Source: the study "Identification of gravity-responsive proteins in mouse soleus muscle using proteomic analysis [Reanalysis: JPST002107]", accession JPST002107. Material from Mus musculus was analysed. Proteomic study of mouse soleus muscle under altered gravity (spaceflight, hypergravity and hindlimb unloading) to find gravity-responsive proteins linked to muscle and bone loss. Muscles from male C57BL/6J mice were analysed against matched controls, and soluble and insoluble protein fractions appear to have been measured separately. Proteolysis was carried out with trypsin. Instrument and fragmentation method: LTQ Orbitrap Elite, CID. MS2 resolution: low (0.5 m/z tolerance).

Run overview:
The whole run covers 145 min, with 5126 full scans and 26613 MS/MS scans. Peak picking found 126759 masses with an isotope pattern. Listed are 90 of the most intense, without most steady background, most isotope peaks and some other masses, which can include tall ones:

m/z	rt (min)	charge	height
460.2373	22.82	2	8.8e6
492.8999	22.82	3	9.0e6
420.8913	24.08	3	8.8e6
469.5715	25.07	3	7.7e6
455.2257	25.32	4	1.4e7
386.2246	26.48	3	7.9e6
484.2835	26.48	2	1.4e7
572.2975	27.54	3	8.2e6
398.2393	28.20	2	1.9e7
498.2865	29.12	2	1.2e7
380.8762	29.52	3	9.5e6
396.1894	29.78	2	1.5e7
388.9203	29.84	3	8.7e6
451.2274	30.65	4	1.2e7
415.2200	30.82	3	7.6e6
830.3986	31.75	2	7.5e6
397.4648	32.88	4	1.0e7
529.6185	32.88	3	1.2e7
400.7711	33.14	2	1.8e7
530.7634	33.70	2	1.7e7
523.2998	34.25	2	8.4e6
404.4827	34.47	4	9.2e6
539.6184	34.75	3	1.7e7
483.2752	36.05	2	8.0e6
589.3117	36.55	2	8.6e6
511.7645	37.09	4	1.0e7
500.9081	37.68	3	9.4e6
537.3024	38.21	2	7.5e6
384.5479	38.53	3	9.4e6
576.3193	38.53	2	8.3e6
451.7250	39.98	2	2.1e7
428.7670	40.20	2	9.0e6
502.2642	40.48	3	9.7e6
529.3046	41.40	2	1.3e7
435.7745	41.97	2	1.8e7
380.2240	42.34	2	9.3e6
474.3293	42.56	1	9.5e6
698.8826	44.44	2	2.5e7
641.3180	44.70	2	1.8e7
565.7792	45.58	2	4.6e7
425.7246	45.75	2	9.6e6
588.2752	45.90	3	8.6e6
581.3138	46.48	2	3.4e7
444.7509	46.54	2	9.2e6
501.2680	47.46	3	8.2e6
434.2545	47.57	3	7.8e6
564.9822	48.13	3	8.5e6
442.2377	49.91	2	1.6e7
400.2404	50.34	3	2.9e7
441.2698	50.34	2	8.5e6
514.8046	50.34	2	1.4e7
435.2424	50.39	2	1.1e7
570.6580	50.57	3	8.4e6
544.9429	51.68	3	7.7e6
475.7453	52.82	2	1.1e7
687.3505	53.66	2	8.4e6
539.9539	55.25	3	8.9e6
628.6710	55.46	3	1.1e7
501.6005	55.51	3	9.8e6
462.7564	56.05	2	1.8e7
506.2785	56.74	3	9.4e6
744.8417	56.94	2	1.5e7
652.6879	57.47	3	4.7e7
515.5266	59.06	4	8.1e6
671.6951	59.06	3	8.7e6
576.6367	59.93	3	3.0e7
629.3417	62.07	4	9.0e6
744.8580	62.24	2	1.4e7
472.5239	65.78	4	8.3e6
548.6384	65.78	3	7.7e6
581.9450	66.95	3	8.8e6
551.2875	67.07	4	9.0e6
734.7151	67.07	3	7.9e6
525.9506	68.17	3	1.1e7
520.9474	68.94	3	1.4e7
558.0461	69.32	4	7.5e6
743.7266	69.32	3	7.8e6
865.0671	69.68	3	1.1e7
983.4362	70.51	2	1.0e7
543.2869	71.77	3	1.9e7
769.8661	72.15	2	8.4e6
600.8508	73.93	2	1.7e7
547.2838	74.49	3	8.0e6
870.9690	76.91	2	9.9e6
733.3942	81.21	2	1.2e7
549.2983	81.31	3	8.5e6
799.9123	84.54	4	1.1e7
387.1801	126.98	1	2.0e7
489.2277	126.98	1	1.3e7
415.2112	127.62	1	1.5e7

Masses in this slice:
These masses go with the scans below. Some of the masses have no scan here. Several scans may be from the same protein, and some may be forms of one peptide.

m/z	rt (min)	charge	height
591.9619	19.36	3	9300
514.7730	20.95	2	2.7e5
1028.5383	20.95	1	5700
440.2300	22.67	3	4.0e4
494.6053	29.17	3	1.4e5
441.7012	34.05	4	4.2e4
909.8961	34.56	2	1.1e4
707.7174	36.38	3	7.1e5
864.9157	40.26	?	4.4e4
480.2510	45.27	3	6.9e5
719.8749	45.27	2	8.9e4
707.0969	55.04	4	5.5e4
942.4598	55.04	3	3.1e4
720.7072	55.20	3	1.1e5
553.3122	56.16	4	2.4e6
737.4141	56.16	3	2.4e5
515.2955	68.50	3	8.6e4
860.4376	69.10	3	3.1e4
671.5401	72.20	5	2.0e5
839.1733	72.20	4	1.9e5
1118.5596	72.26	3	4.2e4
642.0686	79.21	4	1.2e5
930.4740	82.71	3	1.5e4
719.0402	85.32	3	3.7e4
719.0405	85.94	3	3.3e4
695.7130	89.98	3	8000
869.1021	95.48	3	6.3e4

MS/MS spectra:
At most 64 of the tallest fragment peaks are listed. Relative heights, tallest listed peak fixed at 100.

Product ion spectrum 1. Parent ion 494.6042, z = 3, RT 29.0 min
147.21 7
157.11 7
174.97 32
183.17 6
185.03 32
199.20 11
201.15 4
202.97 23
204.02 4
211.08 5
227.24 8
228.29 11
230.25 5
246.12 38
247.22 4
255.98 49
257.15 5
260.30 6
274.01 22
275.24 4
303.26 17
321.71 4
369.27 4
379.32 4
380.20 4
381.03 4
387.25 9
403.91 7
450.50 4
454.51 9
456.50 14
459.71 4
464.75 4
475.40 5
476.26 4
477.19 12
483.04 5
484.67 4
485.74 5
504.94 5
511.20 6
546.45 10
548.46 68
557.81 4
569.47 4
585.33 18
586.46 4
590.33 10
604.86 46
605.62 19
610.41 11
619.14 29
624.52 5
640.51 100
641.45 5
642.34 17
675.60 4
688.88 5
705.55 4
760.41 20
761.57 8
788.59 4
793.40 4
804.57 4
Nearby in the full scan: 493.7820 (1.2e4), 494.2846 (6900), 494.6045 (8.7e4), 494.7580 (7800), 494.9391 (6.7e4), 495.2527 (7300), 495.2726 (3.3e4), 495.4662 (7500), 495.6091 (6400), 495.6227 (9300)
Ranking: {"DSALSTHKPIE(+57.02)VK": 0.35, "DSALSTHKPIEVK(+57.02)": 0.20, "DSALSTHK(+57.02)PIEVK": 0.10, "DSALSTH(+57.02)KPIEVK": 0.10}
The fragments leave the site open.
Ions assigned, assuming the first:
- a2, 174.97
- b2-H2O, 185.03
- b2, 202.97
- y2, 246.12
- b3-H2O, 255.98
- b3, 274.01
- y7³⁺, 303.26
- b4, 387.25
- y7²⁺, 454.51
- y12³⁺, 456.50
- y8²⁺, 504.94
- y9²⁺, 548.46
- y10²⁺, 604.86
- b11²⁺, 619.14
- y11²⁺, 640.51
- y5, 642.34

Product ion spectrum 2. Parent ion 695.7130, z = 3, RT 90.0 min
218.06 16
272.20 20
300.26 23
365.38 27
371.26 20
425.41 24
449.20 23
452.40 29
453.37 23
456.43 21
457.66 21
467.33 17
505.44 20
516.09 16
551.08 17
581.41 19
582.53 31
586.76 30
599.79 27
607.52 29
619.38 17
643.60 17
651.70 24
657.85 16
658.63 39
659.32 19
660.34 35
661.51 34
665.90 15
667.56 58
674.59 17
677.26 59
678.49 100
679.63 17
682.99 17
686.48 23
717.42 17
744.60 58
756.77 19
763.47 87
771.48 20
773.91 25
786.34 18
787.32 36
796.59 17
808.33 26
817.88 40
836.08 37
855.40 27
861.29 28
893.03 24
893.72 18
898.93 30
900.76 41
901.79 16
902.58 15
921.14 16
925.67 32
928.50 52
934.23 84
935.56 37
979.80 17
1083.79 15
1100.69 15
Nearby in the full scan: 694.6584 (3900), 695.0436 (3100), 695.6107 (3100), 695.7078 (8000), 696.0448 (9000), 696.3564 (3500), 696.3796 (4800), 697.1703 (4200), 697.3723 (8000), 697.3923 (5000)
Ranking: {"TEK(+57.02)LLETIDQLHLEFAK": 0.30, "(+57.02)-TEKLLETIDQLHLEFAK": 0.20, "TEKLLE(+57.02)TIDQLHLEFAK": 0.10}
The fragments leave the site open.
Ions assigned, assuming the first:
- y3, 365.38
- y9²⁺ or b9²⁺, 551.08
- y5 or y10²⁺, 607.52
- y15³⁺, 619.38
- y11²⁺, 657.85
- y6, 744.60
- b6, 771.48
- b13²⁺, 796.59
- b14²⁺, 861.29
- b15-H2O²⁺, 925.67
- y15²⁺, 928.50
- y9 or b9, 1100.69

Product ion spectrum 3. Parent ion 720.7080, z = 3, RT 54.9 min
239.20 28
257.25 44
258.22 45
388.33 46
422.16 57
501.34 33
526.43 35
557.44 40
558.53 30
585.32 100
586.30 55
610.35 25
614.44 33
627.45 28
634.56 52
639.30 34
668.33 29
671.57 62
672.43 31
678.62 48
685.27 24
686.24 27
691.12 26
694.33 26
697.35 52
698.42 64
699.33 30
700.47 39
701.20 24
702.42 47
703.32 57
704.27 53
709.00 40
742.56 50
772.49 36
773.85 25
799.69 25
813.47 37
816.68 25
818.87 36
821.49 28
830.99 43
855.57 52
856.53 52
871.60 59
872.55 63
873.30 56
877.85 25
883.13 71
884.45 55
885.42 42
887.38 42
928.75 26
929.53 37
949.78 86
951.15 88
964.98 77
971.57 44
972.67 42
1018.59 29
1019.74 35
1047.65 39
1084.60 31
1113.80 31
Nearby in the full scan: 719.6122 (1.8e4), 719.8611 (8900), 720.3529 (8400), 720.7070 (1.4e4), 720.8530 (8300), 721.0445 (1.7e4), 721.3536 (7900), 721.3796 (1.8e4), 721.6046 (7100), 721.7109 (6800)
Ranking: {"ASTHETWAYGK(+57.02)EQILLQK": 0.60, "ASTHETWAYGKE(+57.02)QILLQK": 0.15}
The fragments leave the site open.
Ions assigned, assuming the first:
- y2-H2O, 257.25
- y3, 388.33
- y4, 501.34
- b5, 526.43
- y9²⁺, 557.44
- y5, 614.44
- b6, 627.45
- y15³⁺, 634.56
- y10²⁺, 639.30
- y16³⁺, 668.33
- y17³⁺, 697.35
- y6, 742.56
- b13²⁺, 773.85
- b7, 813.47
- b14-H2O²⁺, 821.49
- y7, 871.60
- b15-H2O²⁺, 877.85
- b8, 884.45
- b15²⁺, 887.38
- y15²⁺, 951.15
- b9, 1047.65
- y9, 1113.80

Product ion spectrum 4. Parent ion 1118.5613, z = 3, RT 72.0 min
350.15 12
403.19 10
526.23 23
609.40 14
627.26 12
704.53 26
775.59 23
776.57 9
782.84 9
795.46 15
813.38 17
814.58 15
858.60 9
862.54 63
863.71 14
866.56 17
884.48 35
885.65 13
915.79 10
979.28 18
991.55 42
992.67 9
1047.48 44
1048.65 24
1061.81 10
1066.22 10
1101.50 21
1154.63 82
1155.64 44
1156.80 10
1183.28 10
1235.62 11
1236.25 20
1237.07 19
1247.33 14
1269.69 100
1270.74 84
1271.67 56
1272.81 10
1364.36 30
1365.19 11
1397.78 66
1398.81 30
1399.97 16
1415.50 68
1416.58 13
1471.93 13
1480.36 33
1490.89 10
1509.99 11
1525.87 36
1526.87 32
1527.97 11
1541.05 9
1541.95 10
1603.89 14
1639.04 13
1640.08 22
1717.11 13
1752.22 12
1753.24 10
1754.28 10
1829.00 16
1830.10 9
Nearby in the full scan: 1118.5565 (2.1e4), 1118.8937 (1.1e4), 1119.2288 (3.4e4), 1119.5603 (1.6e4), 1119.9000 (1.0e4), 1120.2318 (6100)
Ranking: {"ASTHETWAYGKEQILLQKDYESASLTEVR": 0.99}
Ions assigned:
- y3, 403.19
- b5, 526.23
- b6-H2O, 609.40
- b6, 627.26
- y6, 704.53
- y7, 775.59
- y7 isotope, 776.57
- b7-H2O, 795.46
- b7, 813.38
- b15²⁺, 858.60
- y8, 862.54
- y8 isotope, 863.71
- b8, 884.48
- b8 isotope, 885.65
- b17²⁺, 979.28
- y9, 991.55
- y9 isotope, 992.67
- b9, 1047.48
- b9 isotope, 1048.65
- y18²⁺, 1061.81
- y27³⁺, 1066.22
- y10, 1154.63
- y10 isotope, 1155.64
- y21²⁺, 1235.62
- y11, 1269.69
- y11 isotope, 1270.74
- y23²⁺, 1364.36
- y12, 1397.78
- y12 isotope, 1398.81
- y13, 1525.87
- y13 isotope, 1526.87
- b27²⁺, 1541.05
- y14, 1639.04
- b16, 1829.00
- b16 isotope, 1830.10

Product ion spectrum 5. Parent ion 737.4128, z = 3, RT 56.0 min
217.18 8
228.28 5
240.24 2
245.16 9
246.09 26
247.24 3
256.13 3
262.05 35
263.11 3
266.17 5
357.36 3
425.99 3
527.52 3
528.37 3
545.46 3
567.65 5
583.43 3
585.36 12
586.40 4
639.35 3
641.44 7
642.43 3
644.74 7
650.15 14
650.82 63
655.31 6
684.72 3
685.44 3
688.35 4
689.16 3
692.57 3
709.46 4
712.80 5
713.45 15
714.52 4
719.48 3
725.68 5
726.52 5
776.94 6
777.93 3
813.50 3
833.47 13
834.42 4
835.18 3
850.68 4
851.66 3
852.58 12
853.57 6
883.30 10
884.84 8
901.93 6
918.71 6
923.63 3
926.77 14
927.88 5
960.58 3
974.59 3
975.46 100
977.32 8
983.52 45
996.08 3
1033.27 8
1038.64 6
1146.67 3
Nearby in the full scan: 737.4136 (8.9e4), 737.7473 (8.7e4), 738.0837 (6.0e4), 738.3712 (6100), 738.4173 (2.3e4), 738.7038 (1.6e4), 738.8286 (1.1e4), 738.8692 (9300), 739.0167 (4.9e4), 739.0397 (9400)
Ranking: {"FNPSVLKDSALSTHKPIEVK": 0.99}
Ions assigned:
- y2, 246.09
- b2, 262.05
- b5, 545.46
- y5, 585.36
- y5 isotope, 586.40
- y18³⁺, 650.82
- y6, 713.45
- y6 isotope, 714.52
- y14²⁺, 776.94
- b15²⁺, 813.50
- y15²⁺ or y7-NH3, 833.47
- y7, 850.68
- y16²⁺, 883.30
- y17²⁺, 926.77
- y18²⁺, 975.46
- b18²⁺, 983.52
- y9, 1038.64

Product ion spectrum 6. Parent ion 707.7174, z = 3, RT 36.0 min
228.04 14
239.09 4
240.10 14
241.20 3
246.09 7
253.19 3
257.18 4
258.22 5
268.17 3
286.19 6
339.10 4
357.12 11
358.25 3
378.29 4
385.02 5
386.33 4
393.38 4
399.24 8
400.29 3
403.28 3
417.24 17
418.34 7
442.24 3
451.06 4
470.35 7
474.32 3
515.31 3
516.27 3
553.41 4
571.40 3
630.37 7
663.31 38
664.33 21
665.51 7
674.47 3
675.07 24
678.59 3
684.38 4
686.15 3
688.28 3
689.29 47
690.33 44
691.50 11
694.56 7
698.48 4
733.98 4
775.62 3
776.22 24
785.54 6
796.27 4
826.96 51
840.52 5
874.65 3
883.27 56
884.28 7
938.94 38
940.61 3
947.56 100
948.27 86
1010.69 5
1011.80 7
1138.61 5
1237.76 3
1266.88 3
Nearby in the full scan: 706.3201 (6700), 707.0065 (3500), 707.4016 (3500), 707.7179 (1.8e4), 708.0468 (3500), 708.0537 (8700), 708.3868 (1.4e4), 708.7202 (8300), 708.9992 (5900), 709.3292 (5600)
Ranking: no reliable match

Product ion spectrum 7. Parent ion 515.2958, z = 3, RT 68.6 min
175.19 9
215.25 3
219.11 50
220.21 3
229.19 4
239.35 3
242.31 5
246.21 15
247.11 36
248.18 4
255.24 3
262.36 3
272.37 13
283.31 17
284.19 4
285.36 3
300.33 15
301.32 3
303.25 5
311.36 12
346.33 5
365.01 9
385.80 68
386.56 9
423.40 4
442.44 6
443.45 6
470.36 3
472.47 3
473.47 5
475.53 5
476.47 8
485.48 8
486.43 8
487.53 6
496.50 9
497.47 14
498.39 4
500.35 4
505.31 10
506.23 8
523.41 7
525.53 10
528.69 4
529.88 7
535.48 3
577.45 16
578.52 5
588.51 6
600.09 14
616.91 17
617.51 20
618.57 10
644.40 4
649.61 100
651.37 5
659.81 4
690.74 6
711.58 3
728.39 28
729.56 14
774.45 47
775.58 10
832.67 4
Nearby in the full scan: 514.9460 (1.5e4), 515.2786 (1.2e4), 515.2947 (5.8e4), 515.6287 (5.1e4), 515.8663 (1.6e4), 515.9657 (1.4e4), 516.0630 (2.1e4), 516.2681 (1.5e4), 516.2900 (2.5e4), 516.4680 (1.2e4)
Ranking: {"FVVELADPK(+57.02)LEVK": 0.60, "FVVELADPKLE(+57.02)VK": 0.10}
The fragments leave the site open.
Ions assigned, assuming the first:
- a2, 219.11
- y2, 246.21
- b2, 247.11
- b3, 346.33
- y6²⁺, 385.80
- y7²⁺, 443.45
- y9²⁺, 535.48
- b5, 588.51
- y10²⁺, 600.09
- y11²⁺, 649.61
- b7, 774.45
- b7 isotope, 775.58

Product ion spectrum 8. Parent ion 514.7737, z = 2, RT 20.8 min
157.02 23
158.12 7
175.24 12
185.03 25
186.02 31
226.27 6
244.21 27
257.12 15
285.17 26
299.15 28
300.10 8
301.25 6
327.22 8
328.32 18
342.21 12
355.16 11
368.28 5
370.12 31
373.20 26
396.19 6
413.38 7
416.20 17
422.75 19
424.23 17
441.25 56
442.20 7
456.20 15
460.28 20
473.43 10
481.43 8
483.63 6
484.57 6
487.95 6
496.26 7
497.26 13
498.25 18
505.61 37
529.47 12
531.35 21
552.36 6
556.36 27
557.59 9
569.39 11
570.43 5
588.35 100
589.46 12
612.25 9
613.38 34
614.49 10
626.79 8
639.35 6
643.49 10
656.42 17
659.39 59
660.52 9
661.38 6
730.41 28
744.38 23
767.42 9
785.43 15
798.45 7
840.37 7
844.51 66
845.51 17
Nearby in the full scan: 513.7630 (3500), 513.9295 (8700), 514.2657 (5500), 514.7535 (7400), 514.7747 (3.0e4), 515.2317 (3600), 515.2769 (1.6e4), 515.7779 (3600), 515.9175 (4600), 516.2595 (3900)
Ranking: {"AINAAGASEPK": 0.99}
Ions assigned:
- b2, 185.03
- y2-H2O, 226.27
- y2, 244.21
- b3, 299.15
- a4, 342.21
- b4, 370.12
- y3, 373.20
- a5, 413.38
- y9²⁺, 422.75
- b5-NH3, 424.23
- b5, 441.25
- y4, 460.28
- b6, 498.25
- precursor-H2O²⁺, 505.61
- y5, 531.35
- b7-NH3, 552.36
- b7, 569.39
- y6, 588.35
- y6 isotope, 589.46
- b8-NH3, 639.35
- b8, 656.42
- y7, 659.39
- y7 isotope, 660.52
- y8, 730.41
- b9-H2O, 767.42
- b9, 785.43
- y9, 844.51
- y9 isotope, 845.51

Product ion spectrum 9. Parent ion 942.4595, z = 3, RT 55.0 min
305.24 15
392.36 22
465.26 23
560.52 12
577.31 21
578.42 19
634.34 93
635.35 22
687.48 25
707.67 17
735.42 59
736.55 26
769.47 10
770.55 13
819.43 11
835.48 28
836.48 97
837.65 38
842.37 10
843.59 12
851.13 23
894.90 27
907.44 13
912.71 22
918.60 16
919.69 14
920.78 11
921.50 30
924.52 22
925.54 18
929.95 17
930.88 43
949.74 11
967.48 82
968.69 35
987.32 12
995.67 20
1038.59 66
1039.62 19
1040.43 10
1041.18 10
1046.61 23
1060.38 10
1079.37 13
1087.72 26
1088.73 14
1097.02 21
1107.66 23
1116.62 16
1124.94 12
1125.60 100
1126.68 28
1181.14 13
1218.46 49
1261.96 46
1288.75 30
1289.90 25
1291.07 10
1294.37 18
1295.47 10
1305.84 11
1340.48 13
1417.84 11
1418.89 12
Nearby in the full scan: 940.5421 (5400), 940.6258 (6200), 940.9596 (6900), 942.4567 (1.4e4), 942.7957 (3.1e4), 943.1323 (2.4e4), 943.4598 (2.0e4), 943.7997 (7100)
Ranking: {"HTLIIEGATKADSAEYSAMTTGGQSSAK": 0.99}
Ions assigned:
- y3, 305.24
- y4, 392.36
- b4, 465.26
- y6, 577.31
- y7, 634.34
- y7 isotope, 635.35
- y8, 735.42
- y8 isotope, 736.55
- b15²⁺ or b23³⁺, 769.47
- y9-NH3, 819.43
- b8, 835.48
- y9, 836.48
- y9 isotope, 837.65
- b16²⁺, 851.13
- b9-H2O, 918.60
- b18²⁺, 929.95
- y10, 967.48
- b19²⁺, 995.67
- y11, 1038.59
- y11 isotope, 1039.62
- y22²⁺, 1060.38
- b21-H2O²⁺, 1087.72
- a11 or y12-H2O, 1107.66
- y23²⁺ or b22²⁺, 1124.94
- y12, 1125.60
- y12 isotope, 1126.68
- y24²⁺, 1181.14
- y13, 1288.75
- y13 isotope, 1289.90
- y26²⁺, 1294.37
- b27²⁺, 1340.48

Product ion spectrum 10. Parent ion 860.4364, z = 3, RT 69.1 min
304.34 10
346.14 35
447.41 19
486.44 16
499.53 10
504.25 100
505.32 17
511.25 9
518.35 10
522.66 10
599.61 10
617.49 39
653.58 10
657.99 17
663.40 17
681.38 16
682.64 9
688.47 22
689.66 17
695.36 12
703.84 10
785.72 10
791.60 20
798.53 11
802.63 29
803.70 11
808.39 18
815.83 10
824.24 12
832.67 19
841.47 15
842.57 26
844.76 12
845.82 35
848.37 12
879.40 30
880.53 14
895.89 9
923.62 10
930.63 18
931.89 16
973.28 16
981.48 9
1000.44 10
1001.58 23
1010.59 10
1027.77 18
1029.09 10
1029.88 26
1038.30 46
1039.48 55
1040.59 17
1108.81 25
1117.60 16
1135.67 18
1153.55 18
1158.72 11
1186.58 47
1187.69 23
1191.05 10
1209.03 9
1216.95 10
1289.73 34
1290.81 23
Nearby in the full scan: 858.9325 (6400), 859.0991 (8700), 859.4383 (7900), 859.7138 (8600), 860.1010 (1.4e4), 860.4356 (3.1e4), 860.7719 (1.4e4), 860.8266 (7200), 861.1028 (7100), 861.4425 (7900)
Ranking: {"IASVKPSDAGTYVC(+57.02)QAQNALGTAQK as its M+1 isotope": 0.55, "IASVKPSDAGTYVC(+57.02)Q(+0.98)AQNALGTAQK": 0.30}
Deamidation and a 13C precursor both add about 1 Da.
Ions assigned, assuming the first:
- y3, 346.14
- y4, 447.41
- y5-H2O, 486.44
- b5, 499.53
- y5, 504.25
- y5 isotope, 505.32
- y6, 617.49
- y7, 688.47
- b8, 798.53
- y8, 802.63
- y8 isotope, 803.70
- y9, 930.63
- b19²⁺, 981.48
- y10, 1001.58
- b11-NH3, 1010.59
- b11, 1027.77
- b20²⁺, 1038.30
- b24²⁺, 1216.95
- y12 or b13, 1289.73

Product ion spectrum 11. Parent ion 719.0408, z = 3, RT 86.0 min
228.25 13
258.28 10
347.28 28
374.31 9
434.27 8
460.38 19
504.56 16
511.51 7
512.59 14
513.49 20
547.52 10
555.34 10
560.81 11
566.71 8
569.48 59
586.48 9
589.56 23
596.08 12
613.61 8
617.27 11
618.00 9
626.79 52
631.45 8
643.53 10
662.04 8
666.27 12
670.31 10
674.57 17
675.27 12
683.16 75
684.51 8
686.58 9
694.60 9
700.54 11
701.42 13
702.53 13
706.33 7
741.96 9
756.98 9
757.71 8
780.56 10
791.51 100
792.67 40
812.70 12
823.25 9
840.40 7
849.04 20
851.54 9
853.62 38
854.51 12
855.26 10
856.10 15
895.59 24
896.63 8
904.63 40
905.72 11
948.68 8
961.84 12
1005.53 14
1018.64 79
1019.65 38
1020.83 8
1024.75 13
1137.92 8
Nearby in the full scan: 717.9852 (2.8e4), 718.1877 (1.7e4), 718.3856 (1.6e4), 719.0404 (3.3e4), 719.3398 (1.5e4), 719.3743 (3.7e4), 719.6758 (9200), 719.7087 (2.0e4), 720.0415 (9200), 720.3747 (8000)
Ranking: {"LNK(+57.02)DDPIGNINLAMEIAEK": 0.35, "(+57.02)-LNKDDPIGNINLAMEIAEK": 0.20, "LNKD(+57.02)DPIGNINLAMEIAEK": 0.10, "LNKDD(+57.02)PIGNINLAMEIAEK": 0.10}
The fragments leave the site open.
Ions assigned, assuming the first:
- b2, 228.25
- y2-H2O, 258.28
- y3, 347.28
- y4, 460.38
- y10²⁺, 566.71
- b10²⁺, 569.48
- y5, 589.56
- b11²⁺, 626.79
- b12²⁺, 683.16
- y14²⁺, 756.98
- y7, 791.51
- y7 isotope, 792.67
- b7, 853.62
- b7 isotope, 854.51
- y8, 904.63
- y8 isotope, 905.72
- y9, 1018.64
- y9 isotope, 1019.65
- b9, 1024.75

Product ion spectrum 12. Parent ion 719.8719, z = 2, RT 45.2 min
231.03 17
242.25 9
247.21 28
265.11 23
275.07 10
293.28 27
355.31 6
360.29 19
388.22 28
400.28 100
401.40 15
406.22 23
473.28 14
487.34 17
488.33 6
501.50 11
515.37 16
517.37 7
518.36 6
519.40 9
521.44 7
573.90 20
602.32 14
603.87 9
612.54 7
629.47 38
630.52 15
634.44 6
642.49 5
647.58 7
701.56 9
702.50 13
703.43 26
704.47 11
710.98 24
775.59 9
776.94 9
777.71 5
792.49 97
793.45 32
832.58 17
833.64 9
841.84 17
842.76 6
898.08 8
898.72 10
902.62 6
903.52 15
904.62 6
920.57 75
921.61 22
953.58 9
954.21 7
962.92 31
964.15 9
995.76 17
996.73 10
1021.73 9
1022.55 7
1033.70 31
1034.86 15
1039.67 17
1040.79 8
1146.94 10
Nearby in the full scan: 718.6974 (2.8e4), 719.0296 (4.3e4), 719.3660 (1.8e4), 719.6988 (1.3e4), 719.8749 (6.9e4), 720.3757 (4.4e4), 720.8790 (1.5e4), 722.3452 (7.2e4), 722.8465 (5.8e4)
Ranking: {"EYLLQYNDPKR": 0.99}
Ions assigned:
- a2, 265.11
- b2-H2O, 275.07
- b2, 293.28
- b3-H2O, 388.22
- y3, 400.28
- y3 isotope, 401.40
- b3, 406.22
- b4-H2O, 501.50
- y4, 515.37
- y8²⁺, 517.37
- b4, 519.40
- y9²⁺, 573.90
- y5-NH3, 612.54
- y5, 629.47
- y5 isotope, 630.52
- b5, 647.58
- precursor-H2O²⁺, 710.98
- y6, 792.49
- y6 isotope, 793.45
- y7-H2O, 902.62
- y7-NH3, 903.52
- y7-NH3 isotope, 904.62
- y7, 920.57
- y7 isotope, 921.61
- y8, 1033.70
- y8 isotope, 1034.86
- b8, 1039.67
- b8 isotope, 1040.79
- y9, 1146.94

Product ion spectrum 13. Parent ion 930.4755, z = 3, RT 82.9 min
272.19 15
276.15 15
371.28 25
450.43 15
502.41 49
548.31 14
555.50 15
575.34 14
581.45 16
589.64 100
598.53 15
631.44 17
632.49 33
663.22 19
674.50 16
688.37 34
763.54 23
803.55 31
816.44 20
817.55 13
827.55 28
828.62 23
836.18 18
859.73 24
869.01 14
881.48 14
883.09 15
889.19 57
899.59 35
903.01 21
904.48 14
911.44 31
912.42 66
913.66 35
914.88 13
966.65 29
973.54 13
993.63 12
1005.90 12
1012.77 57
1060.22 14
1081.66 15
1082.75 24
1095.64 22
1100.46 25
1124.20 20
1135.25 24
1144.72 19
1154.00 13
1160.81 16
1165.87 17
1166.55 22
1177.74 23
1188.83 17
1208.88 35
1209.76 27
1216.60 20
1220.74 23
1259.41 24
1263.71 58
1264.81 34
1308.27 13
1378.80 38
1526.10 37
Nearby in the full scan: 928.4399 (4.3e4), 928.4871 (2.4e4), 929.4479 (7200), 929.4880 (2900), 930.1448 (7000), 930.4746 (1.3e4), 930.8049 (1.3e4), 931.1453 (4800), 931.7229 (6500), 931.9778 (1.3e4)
Ranking: no confident match

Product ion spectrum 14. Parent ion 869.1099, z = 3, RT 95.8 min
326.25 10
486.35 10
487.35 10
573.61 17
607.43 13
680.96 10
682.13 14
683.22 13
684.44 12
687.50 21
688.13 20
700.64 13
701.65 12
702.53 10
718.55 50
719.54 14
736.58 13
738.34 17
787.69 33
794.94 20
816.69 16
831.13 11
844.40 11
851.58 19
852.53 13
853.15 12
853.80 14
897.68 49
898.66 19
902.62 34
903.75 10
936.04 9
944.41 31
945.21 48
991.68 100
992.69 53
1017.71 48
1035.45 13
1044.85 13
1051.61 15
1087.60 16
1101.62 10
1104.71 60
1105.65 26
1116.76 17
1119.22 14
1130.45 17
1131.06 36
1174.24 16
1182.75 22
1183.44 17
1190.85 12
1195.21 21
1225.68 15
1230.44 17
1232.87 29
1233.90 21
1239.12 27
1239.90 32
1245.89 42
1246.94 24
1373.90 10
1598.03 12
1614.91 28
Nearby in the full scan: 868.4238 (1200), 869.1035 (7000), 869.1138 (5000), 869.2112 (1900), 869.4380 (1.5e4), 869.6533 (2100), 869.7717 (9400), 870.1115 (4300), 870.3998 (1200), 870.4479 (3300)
Ranking: {"HLGLPC(+57.02)RRLAAQAEEAEAAGQEAR as its M+1 isotope": 0.60, "NLFETLPLDSIGQGEPSAYGNINR": 0.20}
More than one peptide fits the precursor and some of the fragments.
Ions assigned, assuming the first:
- y4-NH3, 486.35
- b12²⁺, 687.50
- b14²⁺, 787.69
- y9, 902.62
- y9 isotope, 903.75
- b20²⁺, 1051.61
- b11, 1245.89
- b11 isotope, 1246.94
- b12, 1373.90
- y16, 1614.91

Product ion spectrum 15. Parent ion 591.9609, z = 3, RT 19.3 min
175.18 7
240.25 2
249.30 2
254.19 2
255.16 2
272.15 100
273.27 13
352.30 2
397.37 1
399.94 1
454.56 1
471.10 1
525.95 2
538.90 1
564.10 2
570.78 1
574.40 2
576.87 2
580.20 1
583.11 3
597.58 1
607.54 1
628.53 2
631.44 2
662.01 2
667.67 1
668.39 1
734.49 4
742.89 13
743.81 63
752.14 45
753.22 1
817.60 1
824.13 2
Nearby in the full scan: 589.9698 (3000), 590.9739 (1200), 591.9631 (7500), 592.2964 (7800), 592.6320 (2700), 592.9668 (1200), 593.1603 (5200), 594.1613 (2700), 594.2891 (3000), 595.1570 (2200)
Ranking: {"EAALRREMSQGDASPR": 0.55, "QKGHHIGAQSVEDDPR": 0.25}
More than one peptide fits the precursor and some of the fragments.
Ions assigned, assuming the first:
- y1, 175.18
- y2 or b3, 272.15
- b14-H2O²⁺ or y13-H2O²⁺, 742.89
- y13²⁺ or b14²⁺, 752.14

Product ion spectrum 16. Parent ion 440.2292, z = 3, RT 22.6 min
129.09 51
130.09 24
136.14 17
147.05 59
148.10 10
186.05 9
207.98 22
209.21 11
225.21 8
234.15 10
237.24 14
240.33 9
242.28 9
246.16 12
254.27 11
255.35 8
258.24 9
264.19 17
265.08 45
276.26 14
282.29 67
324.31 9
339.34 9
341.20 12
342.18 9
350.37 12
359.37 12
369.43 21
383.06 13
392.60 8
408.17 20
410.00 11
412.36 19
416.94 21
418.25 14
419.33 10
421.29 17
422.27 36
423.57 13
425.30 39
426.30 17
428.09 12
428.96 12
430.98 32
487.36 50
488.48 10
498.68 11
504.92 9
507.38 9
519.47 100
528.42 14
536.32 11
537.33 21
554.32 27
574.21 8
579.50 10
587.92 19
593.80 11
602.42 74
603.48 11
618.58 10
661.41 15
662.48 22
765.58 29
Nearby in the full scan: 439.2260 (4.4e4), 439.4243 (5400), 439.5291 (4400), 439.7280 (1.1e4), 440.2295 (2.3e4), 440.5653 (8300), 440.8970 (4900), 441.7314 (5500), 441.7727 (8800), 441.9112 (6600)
Ranking: {"(+57.02)-SHSGKYDLQVK": 0.85}
Ions assigned:
- y1-H2O, 129.09
- imm Y, 136.14
- y1, 147.05
- y2, 246.16
- a2, 254.27
- b2-H2O, 264.19
- b2, 282.29
- b6²⁺, 359.37
- b7²⁺, 416.94
- y4, 487.36
- y4 isotope, 488.48
- y9²⁺, 519.47
- b5, 554.32
- y10²⁺, 587.92
- y5, 602.42
- y5 isotope, 603.48
- y6, 765.58

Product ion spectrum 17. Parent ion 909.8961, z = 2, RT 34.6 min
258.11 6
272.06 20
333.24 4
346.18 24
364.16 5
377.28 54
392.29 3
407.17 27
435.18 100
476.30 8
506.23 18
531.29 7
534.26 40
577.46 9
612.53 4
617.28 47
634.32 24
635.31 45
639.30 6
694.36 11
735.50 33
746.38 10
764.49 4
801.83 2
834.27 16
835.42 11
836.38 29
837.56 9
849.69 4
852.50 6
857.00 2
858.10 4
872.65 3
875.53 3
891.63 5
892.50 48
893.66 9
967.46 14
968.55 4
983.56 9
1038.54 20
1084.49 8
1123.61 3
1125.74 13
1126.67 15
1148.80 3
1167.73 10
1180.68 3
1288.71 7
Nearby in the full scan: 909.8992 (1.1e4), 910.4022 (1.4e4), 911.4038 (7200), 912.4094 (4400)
Against scan 9, this peptide measures about 1006.58 Da lighter. The peaks in common include scan 9's y6, y7, y8, y9, y10, y11, y12 and y13.
Ranking: {"(+57.02)-ADSAEYSAMTTGGQSSAK": 0.55, "ADSAE(+57.02)YSAMTTGGQSSAK": 0.10, "AD(+57.02)SAEYSAMTTGGQSSAK": 0.05}
The fragments leave the site open.
Ions assigned, assuming the first:
- y4, 392.29
- b5, 531.29
- y6, 577.46
- y7-NH3, 617.28
- y7, 634.32
- b6, 694.36
- y8, 735.50
- b8-H2O, 834.27
- b8-H2O isotope, 835.42
- y9, 836.38
- y9 isotope, 837.56
- b8, 852.50
- y10, 967.46
- y10 isotope, 968.55
- b9, 983.56
- y11, 1038.54
- b10, 1084.49
- y12, 1125.74
- b11-H2O, 1167.73
- y13, 1288.71

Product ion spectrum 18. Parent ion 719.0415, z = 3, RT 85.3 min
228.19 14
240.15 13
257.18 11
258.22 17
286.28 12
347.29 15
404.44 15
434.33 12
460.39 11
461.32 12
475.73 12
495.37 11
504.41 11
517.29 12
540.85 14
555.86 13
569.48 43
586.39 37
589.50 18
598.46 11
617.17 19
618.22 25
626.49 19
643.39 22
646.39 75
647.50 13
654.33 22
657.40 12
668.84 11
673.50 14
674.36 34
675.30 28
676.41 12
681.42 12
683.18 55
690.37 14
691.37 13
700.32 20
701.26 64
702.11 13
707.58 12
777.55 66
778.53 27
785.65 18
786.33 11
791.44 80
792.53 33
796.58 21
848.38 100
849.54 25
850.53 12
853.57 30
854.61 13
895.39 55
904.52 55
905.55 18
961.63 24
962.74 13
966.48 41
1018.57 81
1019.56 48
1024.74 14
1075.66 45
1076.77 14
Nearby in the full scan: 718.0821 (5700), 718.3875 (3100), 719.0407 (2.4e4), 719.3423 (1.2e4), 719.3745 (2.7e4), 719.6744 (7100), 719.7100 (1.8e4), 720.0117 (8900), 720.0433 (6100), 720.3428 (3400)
Ranking: {"LNKDDPIGNINLAME(+57.02)IAEK": 0.40, "LNKDDPIGNINLAM(+57.02)EIAEK": 0.10, "LNKDDPIGNINLAMEIAE(+57.02)K": 0.05}
The fragments leave the site open.
Ions assigned, assuming the first:
- b2, 228.19
- y2-H2O, 258.22
- y3, 347.29
- y4, 460.39
- b10²⁺, 540.85
- b5, 586.39
- y5, 646.39
- y5 isotope, 647.50
- b12²⁺, 654.33
- b13²⁺, 690.37
- y6, 777.55
- y14²⁺, 785.65
- b7, 796.58
- y7, 848.38
- y7 isotope, 849.54
- b8, 853.57
- b8 isotope, 854.61
- y8, 961.63
- y8 isotope, 962.74
- y9, 1075.66
- y9 isotope, 1076.77

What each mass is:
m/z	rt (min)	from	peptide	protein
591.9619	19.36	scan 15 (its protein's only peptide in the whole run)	EAALRREMSQGDASPR (uncertain)	Hivep2, if the peptide is right (rests on one peptide)
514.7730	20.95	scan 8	AINAAGASEPK	Mybpc1
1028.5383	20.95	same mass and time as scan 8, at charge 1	AINAAGASEPK	Mybpc1
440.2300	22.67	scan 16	(+57.02)-SHSGKYDLQVK	Mybpc1
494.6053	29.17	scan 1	DSALSTHKPIE(+57.02)VK (only a guess)	Ldb3 (or a close relative), if the peptide is right
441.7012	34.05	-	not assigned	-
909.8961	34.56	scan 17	(+57.02)-ADSAEYSAMTTGGQSSAK (uncertain)	Mybpc1, if the peptide is right
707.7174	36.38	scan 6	not assigned	-
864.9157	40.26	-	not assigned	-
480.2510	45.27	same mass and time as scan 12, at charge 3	EYLLQYNDPKR	Ndufb4
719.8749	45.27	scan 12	EYLLQYNDPKR	Ndufb4
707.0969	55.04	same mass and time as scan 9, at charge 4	HTLIIEGATKADSAEYSAMTTGGQSSAK	Mybpc1
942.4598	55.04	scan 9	HTLIIEGATKADSAEYSAMTTGGQSSAK	Mybpc1
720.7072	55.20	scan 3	ASTHETWAYGK(+57.02)EQILLQK (uncertain)	Actn2, if the peptide is right
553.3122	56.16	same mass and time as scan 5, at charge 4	FNPSVLKDSALSTHKPIEVK	Ldb3 (or a close relative)
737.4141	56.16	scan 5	FNPSVLKDSALSTHKPIEVK	Ldb3 (or a close relative)
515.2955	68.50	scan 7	FVVELADPK(+57.02)LEVK (uncertain)	Mybpc1, if the peptide is right
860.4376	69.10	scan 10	IASVKPSDAGTYVC(+57.02)QAQNALGTAQK as its M+1 isotope (uncertain)	Hspg2
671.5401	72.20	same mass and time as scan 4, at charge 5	ASTHETWAYGKEQILLQKDYESASLTEVR	Actn2
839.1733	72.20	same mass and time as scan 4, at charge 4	ASTHETWAYGKEQILLQKDYESASLTEVR	Actn2
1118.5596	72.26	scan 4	ASTHETWAYGKEQILLQKDYESASLTEVR	Actn2
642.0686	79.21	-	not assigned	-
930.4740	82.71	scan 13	not assigned	-
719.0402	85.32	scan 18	LNKDDPIGNINLAME(+57.02)IAEK (only a guess)	Actn2, if the peptide is right
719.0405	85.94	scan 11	LNK(+57.02)DDPIGNINLAMEIAEK (only a guess)	Actn2, if the peptide is right
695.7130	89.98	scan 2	TEK(+57.02)LLETIDQLHLEFAK (only a guess)	Actn2, if the peptide is right
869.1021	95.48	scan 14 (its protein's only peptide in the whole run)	HLGLPC(+57.02)RRLAAQAEEAEAAGQEAR as its M+1 isotope (uncertain)	Uncharacterized protein (Q8C7C0), if the peptide is right (rests on one peptide)

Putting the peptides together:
- Scans 8, 9 and 16: 3 peptides of Myosin-binding protein C, slow-type (Mybpc1, A0A571BEN1). These scans cover residues 385-412, 781-791 and 873-883 of its 1139 residues. Scans 7 and 17 may belong here too.